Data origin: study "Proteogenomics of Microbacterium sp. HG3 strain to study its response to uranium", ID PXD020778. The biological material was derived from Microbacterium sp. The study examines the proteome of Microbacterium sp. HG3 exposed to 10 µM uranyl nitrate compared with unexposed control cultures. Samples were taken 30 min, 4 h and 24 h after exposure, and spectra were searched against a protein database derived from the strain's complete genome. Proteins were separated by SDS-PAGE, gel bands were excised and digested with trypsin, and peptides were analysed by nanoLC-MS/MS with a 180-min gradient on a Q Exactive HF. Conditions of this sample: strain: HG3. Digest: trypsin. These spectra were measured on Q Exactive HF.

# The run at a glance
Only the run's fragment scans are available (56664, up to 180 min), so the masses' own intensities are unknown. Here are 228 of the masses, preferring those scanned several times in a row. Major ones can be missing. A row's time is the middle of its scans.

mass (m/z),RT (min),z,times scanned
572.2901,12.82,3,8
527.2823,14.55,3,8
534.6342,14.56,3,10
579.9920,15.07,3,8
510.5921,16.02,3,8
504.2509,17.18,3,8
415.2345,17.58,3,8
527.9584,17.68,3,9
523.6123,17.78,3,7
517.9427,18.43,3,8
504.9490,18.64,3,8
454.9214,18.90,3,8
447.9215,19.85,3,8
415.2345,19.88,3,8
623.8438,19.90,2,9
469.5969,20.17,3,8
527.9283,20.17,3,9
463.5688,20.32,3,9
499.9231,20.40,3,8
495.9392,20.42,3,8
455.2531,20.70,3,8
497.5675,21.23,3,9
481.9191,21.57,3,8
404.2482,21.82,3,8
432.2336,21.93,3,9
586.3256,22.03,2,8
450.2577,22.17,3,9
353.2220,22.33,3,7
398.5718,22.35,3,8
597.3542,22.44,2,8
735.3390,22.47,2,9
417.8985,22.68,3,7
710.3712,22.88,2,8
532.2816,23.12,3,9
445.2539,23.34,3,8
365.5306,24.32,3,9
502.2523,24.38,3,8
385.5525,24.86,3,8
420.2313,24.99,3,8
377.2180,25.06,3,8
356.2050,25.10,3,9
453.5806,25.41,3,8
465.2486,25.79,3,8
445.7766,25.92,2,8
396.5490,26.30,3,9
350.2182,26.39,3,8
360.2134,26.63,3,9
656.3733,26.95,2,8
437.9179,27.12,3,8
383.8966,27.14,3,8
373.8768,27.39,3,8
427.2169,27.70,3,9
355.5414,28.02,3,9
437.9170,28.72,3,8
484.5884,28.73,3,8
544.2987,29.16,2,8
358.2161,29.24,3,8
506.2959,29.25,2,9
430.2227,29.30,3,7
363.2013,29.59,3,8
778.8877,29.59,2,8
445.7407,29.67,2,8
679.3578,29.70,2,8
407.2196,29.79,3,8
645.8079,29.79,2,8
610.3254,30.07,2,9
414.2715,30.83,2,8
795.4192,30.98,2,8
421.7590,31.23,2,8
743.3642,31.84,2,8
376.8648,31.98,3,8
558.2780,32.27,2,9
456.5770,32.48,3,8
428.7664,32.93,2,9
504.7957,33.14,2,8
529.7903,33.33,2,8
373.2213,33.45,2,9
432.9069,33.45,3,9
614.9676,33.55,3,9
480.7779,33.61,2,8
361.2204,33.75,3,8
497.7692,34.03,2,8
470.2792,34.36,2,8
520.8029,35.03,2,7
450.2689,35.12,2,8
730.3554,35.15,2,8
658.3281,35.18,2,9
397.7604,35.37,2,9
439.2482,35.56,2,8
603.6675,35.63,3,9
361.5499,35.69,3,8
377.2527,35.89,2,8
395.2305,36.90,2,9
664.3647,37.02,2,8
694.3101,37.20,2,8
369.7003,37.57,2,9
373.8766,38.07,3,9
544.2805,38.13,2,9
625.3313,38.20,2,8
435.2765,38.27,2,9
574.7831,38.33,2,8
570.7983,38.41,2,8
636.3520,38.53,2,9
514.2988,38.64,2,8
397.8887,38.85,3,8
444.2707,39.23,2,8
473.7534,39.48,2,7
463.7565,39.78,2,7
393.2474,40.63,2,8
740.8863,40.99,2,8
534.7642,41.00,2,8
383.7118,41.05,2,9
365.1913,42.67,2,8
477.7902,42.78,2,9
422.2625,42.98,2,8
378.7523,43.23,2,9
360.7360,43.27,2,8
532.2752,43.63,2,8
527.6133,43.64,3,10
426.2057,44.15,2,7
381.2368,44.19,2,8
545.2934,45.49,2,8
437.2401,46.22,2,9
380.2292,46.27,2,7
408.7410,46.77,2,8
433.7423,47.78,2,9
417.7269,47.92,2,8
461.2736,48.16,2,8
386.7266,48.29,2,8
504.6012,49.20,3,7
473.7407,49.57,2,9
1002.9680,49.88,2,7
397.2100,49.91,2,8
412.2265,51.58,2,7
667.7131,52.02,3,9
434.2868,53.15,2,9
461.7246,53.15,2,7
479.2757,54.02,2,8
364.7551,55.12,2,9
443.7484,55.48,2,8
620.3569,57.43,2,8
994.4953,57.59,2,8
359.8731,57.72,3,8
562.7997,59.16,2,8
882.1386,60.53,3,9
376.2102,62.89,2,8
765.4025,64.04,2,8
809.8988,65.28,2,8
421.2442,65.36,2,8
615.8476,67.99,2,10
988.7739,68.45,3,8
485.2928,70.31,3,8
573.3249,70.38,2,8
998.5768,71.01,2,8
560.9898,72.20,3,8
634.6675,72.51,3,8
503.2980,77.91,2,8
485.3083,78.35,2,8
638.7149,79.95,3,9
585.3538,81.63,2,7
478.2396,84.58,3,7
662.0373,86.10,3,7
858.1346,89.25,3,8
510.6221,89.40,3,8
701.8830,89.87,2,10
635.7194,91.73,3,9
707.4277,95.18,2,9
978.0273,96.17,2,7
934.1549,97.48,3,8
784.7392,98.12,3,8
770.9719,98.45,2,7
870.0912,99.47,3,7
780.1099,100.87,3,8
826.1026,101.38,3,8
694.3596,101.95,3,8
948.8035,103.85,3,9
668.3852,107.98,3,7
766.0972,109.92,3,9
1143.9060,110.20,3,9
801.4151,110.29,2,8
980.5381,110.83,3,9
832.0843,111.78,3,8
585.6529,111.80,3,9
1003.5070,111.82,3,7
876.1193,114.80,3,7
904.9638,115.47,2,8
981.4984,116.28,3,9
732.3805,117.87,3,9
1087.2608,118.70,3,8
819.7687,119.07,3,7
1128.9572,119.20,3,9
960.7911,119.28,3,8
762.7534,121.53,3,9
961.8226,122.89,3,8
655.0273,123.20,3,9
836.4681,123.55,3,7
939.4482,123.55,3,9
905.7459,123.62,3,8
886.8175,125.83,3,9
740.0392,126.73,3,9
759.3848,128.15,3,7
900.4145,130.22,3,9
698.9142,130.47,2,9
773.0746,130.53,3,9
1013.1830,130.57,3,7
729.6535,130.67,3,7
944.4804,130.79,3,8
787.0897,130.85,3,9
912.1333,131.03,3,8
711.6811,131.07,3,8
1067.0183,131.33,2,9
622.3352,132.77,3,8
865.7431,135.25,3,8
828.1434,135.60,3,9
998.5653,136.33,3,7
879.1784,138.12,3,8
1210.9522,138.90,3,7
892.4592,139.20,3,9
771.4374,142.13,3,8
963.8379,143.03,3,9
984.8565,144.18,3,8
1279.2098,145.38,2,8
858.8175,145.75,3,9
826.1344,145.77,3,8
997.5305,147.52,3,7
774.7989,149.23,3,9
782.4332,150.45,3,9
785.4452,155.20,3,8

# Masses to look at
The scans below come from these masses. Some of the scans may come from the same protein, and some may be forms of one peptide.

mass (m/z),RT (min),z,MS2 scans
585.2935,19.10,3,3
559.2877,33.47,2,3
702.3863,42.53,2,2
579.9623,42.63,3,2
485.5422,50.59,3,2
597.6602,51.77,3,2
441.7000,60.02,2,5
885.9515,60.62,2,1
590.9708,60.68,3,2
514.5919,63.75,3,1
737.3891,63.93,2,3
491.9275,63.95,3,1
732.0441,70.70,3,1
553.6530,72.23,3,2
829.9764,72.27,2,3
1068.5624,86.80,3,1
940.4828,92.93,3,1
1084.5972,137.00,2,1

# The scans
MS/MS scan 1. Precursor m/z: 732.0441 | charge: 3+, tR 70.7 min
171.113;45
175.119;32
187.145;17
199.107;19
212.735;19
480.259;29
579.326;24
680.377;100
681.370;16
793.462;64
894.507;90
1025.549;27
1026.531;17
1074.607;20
Interpreted peaks: 171.11: b2+, 175.12: y1+, 199.11: int. PT, 480.26: y4+, 579.33: y5+, 680.38: y6+, 793.46: y7+, 894.51: y8+, 1025.55: y9+
First choice: VAPTGNVETTQAMTLTVYAAR
Match probability: 90%
Could also be: none

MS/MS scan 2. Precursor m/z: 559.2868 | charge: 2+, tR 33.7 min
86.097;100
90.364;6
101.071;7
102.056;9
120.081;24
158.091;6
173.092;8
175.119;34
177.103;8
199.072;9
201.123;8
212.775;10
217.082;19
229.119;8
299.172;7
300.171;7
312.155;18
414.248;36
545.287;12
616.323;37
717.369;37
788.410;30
Interpreted peaks: 86.10: immonium L/I, 102.06: a1+, 158.09: y1-NH3+, 173.09: int. AT, 175.12: y1+, 199.07: b2-H2O+, 201.12: int. SL, 217.08: b2+, 300.17: y3-NH3+, 312.16: b3-H2O+, 414.25: y4+, 545.29: y5+, 616.32: y6+, 717.37: y7+, 788.41: y8+
First choice: ESLATAMPAAR
Match probability: 99%
Could also be: none

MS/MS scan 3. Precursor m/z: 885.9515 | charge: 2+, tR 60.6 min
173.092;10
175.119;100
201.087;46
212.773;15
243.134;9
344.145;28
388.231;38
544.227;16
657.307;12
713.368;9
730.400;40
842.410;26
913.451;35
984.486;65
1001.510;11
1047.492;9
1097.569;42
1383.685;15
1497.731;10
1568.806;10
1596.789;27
Interpreted peaks: 173.09: a2+, 175.12: y1+, 201.09: b2+, 243.13: int. EI, 344.15: int. IDD, 388.23: y3+, 544.23: b5+, 657.31: b6+, 713.37: y6-NH3+, 730.40: y6+, 842.41: y7-NH3+, 913.45: y8-NH3+, 984.49: y9-NH3+, 1001.51: y9+, 1097.57: y10-NH3+, 1383.69: b13+, 1497.73: b14+, 1596.79: b15+
First choice: AEIDDLLAAEGRENVR
Match probability: 99%
Could also be: none
From: FAD-binding protein (NMQ05_03100, A0ACD4B7N3, Microbacterium maritypicum)

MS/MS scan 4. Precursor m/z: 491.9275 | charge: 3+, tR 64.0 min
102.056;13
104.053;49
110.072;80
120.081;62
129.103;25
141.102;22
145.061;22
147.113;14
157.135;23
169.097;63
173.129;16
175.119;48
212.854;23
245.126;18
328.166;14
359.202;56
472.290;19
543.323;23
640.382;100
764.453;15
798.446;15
Interpreted peaks: 120.08: immonium F, 141.10: int. AP-CO, 145.06: b2+, 169.10: int. AP, 175.12: y1+, 245.13: y2-NH3+, 359.20: y3+, 472.29: y4+, 543.32: y5+, 640.38: y6+, 798.45: y8+
First choice: SGSPFTVSAPALPSR
Match probability: 99%
Could also be: none

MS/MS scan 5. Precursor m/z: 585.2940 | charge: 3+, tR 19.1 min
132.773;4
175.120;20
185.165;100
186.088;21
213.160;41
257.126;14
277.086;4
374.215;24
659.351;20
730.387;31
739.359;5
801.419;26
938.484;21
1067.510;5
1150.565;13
Interpreted peaks: 175.12: y1+, 185.17: a2+, 186.09: int. GQ, 213.16: b2+, 257.13: int. GQA, 277.09: int. M(ox)E, 374.22: y3+, 659.35: y6+, 730.39: y7+, 801.42: y8+, 938.48: y9+, 1067.51: y10+, 1150.57: y11-CH4SO+
First choice: IVGQAAM(ox)EHAAGLDAQR
Match probability: 99%
Could also be: none
From: FAD-binding protein (NMQ05_03100, A0ACD4B7N3, Microbacterium maritypicum)

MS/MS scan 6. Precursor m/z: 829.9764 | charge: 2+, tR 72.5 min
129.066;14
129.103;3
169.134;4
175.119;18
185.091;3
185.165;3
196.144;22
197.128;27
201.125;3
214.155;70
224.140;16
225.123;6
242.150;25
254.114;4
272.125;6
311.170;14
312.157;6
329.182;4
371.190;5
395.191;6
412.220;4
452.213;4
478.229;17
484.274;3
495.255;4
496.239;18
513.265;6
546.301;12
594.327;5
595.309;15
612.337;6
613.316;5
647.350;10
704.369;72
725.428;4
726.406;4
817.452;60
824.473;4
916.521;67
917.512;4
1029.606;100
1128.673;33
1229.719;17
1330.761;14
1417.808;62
Interpreted peaks: 175.12: y1+, 201.13: int. IS, 214.16: a2+, 224.14: b2-H2O+, 225.12: b2-NH3+, 242.15: b2+, 311.17: b3-H2O+, 312.16: b3-NH3+, 329.18: b3+, 412.22: b4-H2O+, 513.27: b5-H2O+, 546.30: y6+, 612.34: b6-H2O+, 613.32: b6-NH3+, 647.35: y7+, 704.37: y8+, 726.41: b7-NH3+, 817.45: y9+, 916.52: y10+, 1029.61: y11+, 1128.67: y12+, 1229.72: y13+, 1330.76: y14+, 1417.81: y15+
First choice: QISTTVLVIGTGGSGLR
Match probability: 99%
Could also be: none
From: FAD-binding protein (NMQ05_03100, A0ACD4B7N3, Microbacterium maritypicum)

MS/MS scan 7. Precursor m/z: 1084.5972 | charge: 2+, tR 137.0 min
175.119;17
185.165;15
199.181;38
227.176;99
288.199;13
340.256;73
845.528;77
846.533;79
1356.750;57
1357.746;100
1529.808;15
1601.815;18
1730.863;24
Interpreted peaks: 175.12: y1+, 199.18: a2+, 227.18: b2+, 288.20: y2+, 340.26: b3+, 845.53: y7+, 846.53: y7+ iso1, 1356.75: y12+
First choice: ILLVEDEPDLADPLAYLLR
Match probability: 90%
Could also be: none
From: Response regulator transcription factor (NMQ05_13705, A0ACD4B3B3, Microbacterium maritypicum)

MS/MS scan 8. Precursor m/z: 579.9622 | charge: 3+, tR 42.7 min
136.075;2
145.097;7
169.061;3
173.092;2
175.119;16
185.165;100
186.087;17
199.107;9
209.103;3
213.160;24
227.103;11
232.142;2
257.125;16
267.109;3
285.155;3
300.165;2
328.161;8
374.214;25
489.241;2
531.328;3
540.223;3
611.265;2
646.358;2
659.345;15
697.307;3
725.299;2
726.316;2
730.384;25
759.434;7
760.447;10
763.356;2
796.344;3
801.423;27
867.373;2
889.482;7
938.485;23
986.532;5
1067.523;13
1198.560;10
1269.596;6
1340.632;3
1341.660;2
Relative to scan 5, this peptide measures about 16.00 Da lighter. Recurring here: that scan's b2+, y1+, y3+, y6+, y7+, y8+, y9+ and y10+.
Interpreted peaks: 175.12: y1+, 185.17: a2+, 186.09: int. GQ, 209.10: int. HA, 213.16: b2+, 257.13: int. GQA, 267.11: int. EH, 285.16: int. VGQ, 328.16: int. GQAA, 374.21: y3+, 489.24: y4+, 659.35: y6+, 730.38: y7+, 763.36: y15++, 801.42: y8+, 938.49: y9+, 1067.52: y10+, 1198.56: y11+, 1269.60: y12+, 1340.63: y13+
First choice: IVGQAAMEHAAGLDAQR
Match probability: 99%
Could also be: none
From: FAD-binding protein (NMQ05_03100, A0ACD4B7N3, Microbacterium maritypicum)

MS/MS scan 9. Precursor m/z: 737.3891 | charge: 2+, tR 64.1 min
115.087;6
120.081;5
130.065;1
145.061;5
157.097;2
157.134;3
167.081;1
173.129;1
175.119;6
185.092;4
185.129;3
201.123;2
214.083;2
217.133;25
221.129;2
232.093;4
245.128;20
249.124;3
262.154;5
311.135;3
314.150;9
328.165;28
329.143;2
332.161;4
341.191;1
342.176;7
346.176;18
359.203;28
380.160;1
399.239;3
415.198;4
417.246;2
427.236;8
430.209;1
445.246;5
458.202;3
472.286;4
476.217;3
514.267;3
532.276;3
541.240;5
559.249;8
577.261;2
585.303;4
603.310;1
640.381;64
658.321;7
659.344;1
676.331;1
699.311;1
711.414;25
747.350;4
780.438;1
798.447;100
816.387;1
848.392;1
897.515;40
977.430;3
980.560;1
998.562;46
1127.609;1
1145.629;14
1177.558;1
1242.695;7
Same neutral mass as scan 4, in a different charge state and at about the same time. Shared peaks include scan 4's b2+, y1+, y3+, y4+, y6+ and y8+.
Interpreted peaks: 120.08: immonium F, 145.06: b2+, 157.10: int. SP-CO, 157.13: int. AL-CO, 167.08: int. SP-H2O, 173.13: int. TV-CO, 175.12: y1+, 185.09: int. SP, 185.13: int. AL, 201.12: int. TV, 214.08: b3-H2O+, 217.13: int. PF-CO, 221.13: int. FT-CO, 232.09: b3+, 245.13: int. PF, 249.12: int. FT, 262.15: y2+, 311.14: b4-H2O+, 314.15: int. SPF-H2O, 328.17: int. PFT-H2O, 329.14: b4+, 332.16: int. SPF, 341.19: y3-H2O+, 342.18: y3-NH3+, 346.18: int. PFT, 359.20: y3+, 445.25: int. PFTV, 458.20: b5-H2O+, 472.29: y4+, 476.22: b5+, 532.28: int. PFTVS, 559.25: b6-H2O+, 577.26: b6+, 603.31: int. PFTVSA, 640.38: y6+, 658.32: b7-H2O+, 676.33: b7+, 711.41: y7+, 780.44: y8-H2O+, 798.45: y8+, 816.39: b9-H2O+, 897.52: y9+, 980.56: y10-H2O+, 998.56: y10+, 1145.63: y11+
First choice: SGSPFTVSAPALPSR
Match probability: 99%
Could also be: none

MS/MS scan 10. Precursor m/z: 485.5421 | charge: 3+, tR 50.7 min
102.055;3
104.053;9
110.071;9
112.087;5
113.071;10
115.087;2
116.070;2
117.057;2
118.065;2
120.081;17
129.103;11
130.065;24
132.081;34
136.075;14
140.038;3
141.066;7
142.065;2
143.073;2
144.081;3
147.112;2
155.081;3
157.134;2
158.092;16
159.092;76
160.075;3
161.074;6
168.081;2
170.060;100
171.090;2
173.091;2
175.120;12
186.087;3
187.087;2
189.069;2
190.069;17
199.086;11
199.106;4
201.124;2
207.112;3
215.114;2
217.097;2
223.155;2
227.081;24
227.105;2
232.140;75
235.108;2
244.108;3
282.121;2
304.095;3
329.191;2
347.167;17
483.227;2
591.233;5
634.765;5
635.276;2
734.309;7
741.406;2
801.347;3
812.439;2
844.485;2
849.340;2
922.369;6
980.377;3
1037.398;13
Interpreted peaks: 102.06: immonium E, 104.05: immonium M, 112.09: immonium R-NH3, 120.08: immonium F, 158.09: y1-NH3+, 159.09: immonium W, 175.12: y1+, 215.11: y2-NH3+, 232.14: y2+, 244.11: b2+, 304.10: int. GMD, 347.17: y3+, 483.23: y8++, 591.23: y5+, 634.77: y11++, 801.35: y7-NH3+
First choice: WGMDFAREDDGR
Match probability: 99%
Could also be: none
From: FAD-binding protein (NMQ05_03100, A0ACD4B7N3, Microbacterium maritypicum)

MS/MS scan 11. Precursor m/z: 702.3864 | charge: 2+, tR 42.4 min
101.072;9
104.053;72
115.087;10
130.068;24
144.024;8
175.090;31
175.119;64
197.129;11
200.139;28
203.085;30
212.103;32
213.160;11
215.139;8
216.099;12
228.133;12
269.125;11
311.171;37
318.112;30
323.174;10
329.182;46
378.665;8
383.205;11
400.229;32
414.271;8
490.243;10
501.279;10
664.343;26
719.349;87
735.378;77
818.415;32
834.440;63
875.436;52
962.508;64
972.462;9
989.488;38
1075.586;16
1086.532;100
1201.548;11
Interpreted peaks: 101.07: immonium Q, 175.12: y1+, 197.13: b2-H2O+, 200.14: int. NL-CO, 215.14: b2+, 216.10: int. TN, 228.13: int. NL, 311.17: b3-H2O+, 329.18: b3+, 383.21: y3-NH3+, 400.23: y3+, 501.28: y4+, 664.34: y5+, 735.38: y6+, 834.44: y7+, 962.51: y8+, 1075.59: y9+
First choice: ITNLQVAYTPQR
Match probability: 99%
Could also be: none
Probably mixed in: MADPNGVTQWER, charge 2, m/z 702.32; its peaks: 203.09: b2+, 318.11: b3+, 490.24: y3+, 719.35: y5+, 818.42: y6+, 875.44: y7+, 1086.53: y9+

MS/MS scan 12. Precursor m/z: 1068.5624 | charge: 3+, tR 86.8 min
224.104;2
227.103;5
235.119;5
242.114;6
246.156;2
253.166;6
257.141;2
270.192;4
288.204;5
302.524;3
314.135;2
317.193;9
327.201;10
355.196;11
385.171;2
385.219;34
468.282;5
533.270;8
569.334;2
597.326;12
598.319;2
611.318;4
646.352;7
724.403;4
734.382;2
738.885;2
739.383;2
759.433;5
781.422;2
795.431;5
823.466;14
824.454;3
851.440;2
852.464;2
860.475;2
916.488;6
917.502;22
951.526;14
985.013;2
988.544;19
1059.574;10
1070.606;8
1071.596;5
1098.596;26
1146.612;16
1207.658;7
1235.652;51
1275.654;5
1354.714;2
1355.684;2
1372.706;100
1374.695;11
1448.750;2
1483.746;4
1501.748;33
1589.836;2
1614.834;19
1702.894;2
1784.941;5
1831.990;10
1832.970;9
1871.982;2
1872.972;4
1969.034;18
Interpreted peaks: 224.10: int. PSG-H2O, 227.10: int. PE, 235.12: int. HP, 242.11: int. PSG, 246.16: y2+, 253.17: b2-NH3+, 270.19: b2+, 314.14: int. PES, 317.19: y3+, 355.20: int. PSGI, 385.17: int. PESA, 385.22: b3+, 468.28: int. PSGII, 533.27: y5+, 597.33: int. PSGIIE, 611.32: b5+, 646.35: y6+, 724.40: b6+, 738.89: b13++, 739.38: b13++ iso1, 759.43: y7+, 795.43: b14++, 823.47: b7+, 860.48: y8+, 916.49: b16++, 917.50: y9+, 951.53: b8+, 985.01: y20++, 988.54: y10+, 1059.57: y11+, 1070.61: a9+, 1098.60: b9+, 1146.61: y12+, 1207.66: a10+, 1235.65: b10+, 1275.65: y13+, 1355.68: y14-NH3+, 1372.71: y14+, 1483.75: y15-H2O+, 1501.75: y15+, 1589.84: b14+, 1614.83: y16+, 1784.94: y18+, 1831.99: b16+, 1871.98: y19+, 1872.97: y19+ iso1, 1969.03: y20+
First choice: LRDPELVQFHPSGIIEPESAAGTLISEAAR
Match probability: 99%
Could also be: none
From: FAD-binding protein (NMQ05_03100, A0ACD4B7N3, Microbacterium maritypicum)

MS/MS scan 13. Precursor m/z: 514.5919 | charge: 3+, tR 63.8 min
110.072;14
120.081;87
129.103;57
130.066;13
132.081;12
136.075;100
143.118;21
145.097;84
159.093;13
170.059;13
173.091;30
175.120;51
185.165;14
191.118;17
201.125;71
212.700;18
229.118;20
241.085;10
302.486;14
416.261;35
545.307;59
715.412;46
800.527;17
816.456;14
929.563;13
Interpreted peaks: 120.08: immonium F, 136.08: immonium Y, 145.10: a2+, 173.09: b2+, 175.12: y1+, 416.26: y3+, 545.31: y4+, 715.41: y6+, 816.46: y7+
First choice: TAFAGDYTGLEIQR
Match probability: 90%
Could also be: none
From: FAD-binding protein (NMQ05_03100, A0ACD4B7N3, Microbacterium maritypicum)

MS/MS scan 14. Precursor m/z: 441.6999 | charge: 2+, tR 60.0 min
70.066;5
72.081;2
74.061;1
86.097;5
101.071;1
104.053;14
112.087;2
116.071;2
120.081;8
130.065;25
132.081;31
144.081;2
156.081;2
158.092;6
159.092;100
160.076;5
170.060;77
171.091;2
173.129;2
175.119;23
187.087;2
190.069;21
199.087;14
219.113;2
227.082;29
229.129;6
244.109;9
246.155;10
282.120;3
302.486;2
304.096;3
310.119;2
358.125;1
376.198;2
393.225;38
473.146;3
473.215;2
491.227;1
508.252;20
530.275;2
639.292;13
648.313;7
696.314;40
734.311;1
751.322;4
Interpreted peaks: 104.05: immonium M, 112.09: immonium R-NH3, 120.08: immonium F, 158.09: y1-NH3+, 159.09: immonium W, 175.12: y1+, 219.11: int. FA, 229.13: y2-NH3+, 244.11: b2+, 246.16: y2+, 304.10: int. GMD, 376.20: y3-NH3+, 393.23: y3+, 491.23: y4-NH3+, 508.25: y4+, 639.29: y5+, 696.31: y6+
First choice: WGMDFAR
Match probability: 99%
Could also be: none
From: FAD-binding protein (NMQ05_03100, A0ACD4B7N3, Microbacterium maritypicum)

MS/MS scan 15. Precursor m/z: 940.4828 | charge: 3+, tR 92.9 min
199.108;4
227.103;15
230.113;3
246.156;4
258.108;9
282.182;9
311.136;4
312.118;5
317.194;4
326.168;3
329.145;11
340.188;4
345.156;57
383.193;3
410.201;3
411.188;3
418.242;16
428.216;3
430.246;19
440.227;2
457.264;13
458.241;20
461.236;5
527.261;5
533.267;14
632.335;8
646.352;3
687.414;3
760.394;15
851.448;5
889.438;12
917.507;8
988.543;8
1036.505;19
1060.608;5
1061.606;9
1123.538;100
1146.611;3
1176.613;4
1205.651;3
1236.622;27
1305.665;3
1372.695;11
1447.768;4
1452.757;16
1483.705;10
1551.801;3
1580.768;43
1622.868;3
Against scan 12, this peptide measures about 384.24 Da lighter. Shared peaks include scan 12's y2+, y3+, y5+, y6+, y9+, y10+, y12+ and y14+. Shifted by that mass: scan 12's b16+ to 1447.77 (b13+ here).
Interpreted peaks: 199.11: a2+, 227.10: b2+, 246.16: y2+, 317.19: y3+, 340.19: b3+, 533.27: y5+, 646.35: y6+, 851.45: b7+, 917.51: y9+, 988.54: y10+, 1146.61: y12+, 1205.65: b11+, 1372.70: y14+, 1447.77: b13+
First choice: PELVQFHPSGIIEPESAAGTLISEAAR
Match probability: 90%
Could also be: none
From: FAD-binding protein (NMQ05_03100, A0ACD4B7N3, Microbacterium maritypicum)

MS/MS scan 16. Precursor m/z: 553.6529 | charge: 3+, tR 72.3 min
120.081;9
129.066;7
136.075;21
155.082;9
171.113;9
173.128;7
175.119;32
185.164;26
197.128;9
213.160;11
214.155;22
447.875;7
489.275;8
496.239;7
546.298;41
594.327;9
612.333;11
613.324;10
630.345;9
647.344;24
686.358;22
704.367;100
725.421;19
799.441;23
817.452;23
Same neutral mass as scan 6, at another charge and at about the same time. Shared peaks include that scan's y1+, y6+, y7+, y8+ and y9+.
Interpreted peaks: 171.11: int. IG, 175.12: y1+, 185.16: int. VL-CO, 213.16: int. VL, 214.16: a2+, 489.28: y5+, 546.30: y6+, 612.33: b6-H2O+, 613.32: b6-NH3+, 630.35: b6+, 647.34: y7+, 686.36: y8-H2O+, 704.37: y8+, 725.42: b7-H2O+, 799.44: y9-H2O+, 817.45: y9+
First choice: QISTTVLVIGTGGSGLR
Match probability: 90%
Could also be: none
From: FAD-binding protein (NMQ05_03100, A0ACD4B7N3, Microbacterium maritypicum)

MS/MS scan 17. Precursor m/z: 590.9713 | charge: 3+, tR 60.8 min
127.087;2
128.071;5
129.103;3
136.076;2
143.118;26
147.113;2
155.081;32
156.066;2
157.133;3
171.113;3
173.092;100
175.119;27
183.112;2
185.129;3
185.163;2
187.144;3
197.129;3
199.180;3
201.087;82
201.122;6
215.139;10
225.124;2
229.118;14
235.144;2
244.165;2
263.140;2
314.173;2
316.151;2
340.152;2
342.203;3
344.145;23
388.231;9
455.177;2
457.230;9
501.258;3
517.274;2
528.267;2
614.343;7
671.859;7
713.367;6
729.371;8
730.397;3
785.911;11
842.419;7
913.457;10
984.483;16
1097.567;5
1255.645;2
Same neutral mass as scan 3, in a different charge state and at about the same time. Shared peaks include that scan's b2+, y1+, y3+ and y6+.
Interpreted peaks: 157.13: int. LA-CO, 173.09: a2+, 175.12: y1+, 185.13: int. LA, 201.09: b2+, 201.12: int. ID-CO, 229.12: int. ID, 314.17: b3+, 342.20: int. DLL, 344.15: int. IDD, 388.23: y3+, 457.23: y8-NH3++, 501.26: y9++, 517.27: y4+, 614.34: y11++, 671.86: y12++, 713.37: y6-NH3+, 729.37: y13++, 730.40: y6+, 785.91: y14++, 842.42: y7-NH3+, 913.46: y8-NH3+, 984.48: y9-NH3+, 1097.57: y10-NH3+
First choice: AEIDDLLAAEGRENVR
Match probability: 99%
Could also be: none
From: FAD-binding protein (NMQ05_03100, A0ACD4B7N3, Microbacterium maritypicum)

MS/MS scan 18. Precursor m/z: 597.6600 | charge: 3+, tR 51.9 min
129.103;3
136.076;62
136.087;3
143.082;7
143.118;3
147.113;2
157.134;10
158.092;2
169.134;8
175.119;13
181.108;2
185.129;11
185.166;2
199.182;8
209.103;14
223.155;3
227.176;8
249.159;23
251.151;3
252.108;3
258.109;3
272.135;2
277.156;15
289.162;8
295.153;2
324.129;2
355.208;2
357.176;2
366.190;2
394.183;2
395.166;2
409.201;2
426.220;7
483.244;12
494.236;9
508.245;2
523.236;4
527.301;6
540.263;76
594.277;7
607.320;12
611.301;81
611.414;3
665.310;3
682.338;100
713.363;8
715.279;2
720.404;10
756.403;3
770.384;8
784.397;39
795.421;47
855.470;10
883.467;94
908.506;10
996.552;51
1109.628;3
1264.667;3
Interpreted peaks: 136.08: immonium Y, 143.08: int. AA, 157.13: int. LA-CO, 158.09: y1-NH3+, 175.12: y1+, 181.11: int. HA-CO, 185.13: int. LA, 199.18: int. LI-CO, 209.10: int. HA, 223.16: int. IH-CO, 227.18: int. LI, 249.16: a2+, 251.15: int. IH, 252.11: int. HN, 258.11: int. ADA, 272.14: y2-NH3+, 277.16: b2+, 289.16: y2+, 324.13: int. HAD, 357.18: int. ADAV, 395.17: int. HADA, 426.22: y3+, 483.24: y4+, 523.24: y5-NH3+, 527.30: b4+, 540.26: y5+, 594.28: y6-NH3+, 611.30: y6+, 665.31: y7-NH3+, 682.34: y7+, 713.36: b6+, 756.40: a7+, 784.40: b7+, 795.42: y8+, 855.47: a8+, 883.47: b8+, 908.51: y9+, 996.55: b9+, 1109.63: b10+, 1264.67: y13+
First choice: YLIHADAVILAAGGHNR
Match probability: 99%
Could also be: none
From: FAD-binding protein (NMQ05_03100, A0ACD4B7N3, Microbacterium maritypicum)

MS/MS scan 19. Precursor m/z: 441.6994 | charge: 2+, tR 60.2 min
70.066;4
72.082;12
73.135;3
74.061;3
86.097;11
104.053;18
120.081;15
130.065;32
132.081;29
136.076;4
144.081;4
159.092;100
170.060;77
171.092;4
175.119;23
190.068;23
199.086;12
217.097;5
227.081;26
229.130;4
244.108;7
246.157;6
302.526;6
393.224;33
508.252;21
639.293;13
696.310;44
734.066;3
The same precursor as scan 14 and at about the same time. Shared peaks include scan 14's b2+, y1+, y2+, y3+, y4+, y5+ and y6+.
Interpreted peaks: 104.05: immonium M, 120.08: immonium F, 159.09: immonium W, 175.12: y1+, 229.13: y2-NH3+, 244.11: b2+, 246.16: y2+, 393.22: y3+, 508.25: y4+, 639.29: y5+, 696.31: y6+
First choice: WGMDFAR
Match probability: 99%
Could also be: none
From: FAD-binding protein (NMQ05_03100, A0ACD4B7N3, Microbacterium maritypicum)

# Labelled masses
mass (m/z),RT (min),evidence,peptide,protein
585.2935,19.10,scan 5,IVGQAAM(ox)EHAAGLDAQR,FAD-binding protein (A0ACD4B7N3)
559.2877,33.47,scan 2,ESLATAMPAAR,-
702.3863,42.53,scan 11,ITNLQVAYTPQR,-
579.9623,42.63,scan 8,IVGQAAMEHAAGLDAQR,FAD-binding protein (A0ACD4B7N3)
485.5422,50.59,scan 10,WGMDFAREDDGR,FAD-binding protein (A0ACD4B7N3)
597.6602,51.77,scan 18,YLIHADAVILAAGGHNR,FAD-binding protein (A0ACD4B7N3)
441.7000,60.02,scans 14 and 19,WGMDFAR,FAD-binding protein (A0ACD4B7N3)
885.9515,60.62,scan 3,AEIDDLLAAEGRENVR,FAD-binding protein (A0ACD4B7N3)
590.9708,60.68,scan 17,AEIDDLLAAEGRENVR,FAD-binding protein (A0ACD4B7N3)
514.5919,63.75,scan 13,TAFAGDYTGLEIQR,FAD-binding protein (A0ACD4B7N3)
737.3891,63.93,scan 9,SGSPFTVSAPALPSR,-
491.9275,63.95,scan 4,SGSPFTVSAPALPSR,-
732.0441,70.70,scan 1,VAPTGNVETTQAMTLTVYAAR,-
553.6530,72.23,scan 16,QISTTVLVIGTGGSGLR,FAD-binding protein (A0ACD4B7N3)
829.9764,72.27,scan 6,QISTTVLVIGTGGSGLR,FAD-binding protein (A0ACD4B7N3)
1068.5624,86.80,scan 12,LRDPELVQFHPSGIIEPESAAGTLISEAAR,FAD-binding protein (A0ACD4B7N3)
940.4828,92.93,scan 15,PELVQFHPSGIIEPESAAGTLISEAAR,FAD-binding protein (A0ACD4B7N3)
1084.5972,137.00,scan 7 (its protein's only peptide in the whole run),ILLVEDEPDLADPLAYLLR,Response regulator transcription factor (A0ACD4B3B3) (rests on one peptide)

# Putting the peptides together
- Scans 3, 5, 6, 8, 10, 12, 13, 14, 15, 16, 17, 18 and 19: 9 peptides of FAD-binding protein (NMQ05_03100, A0ACD4B7N3, Microbacterium maritypicum). These scans cover residues 7-23, 105-116, 130-143, 186-202, 229-258, 401-417 and 428-443 of its 576 residues.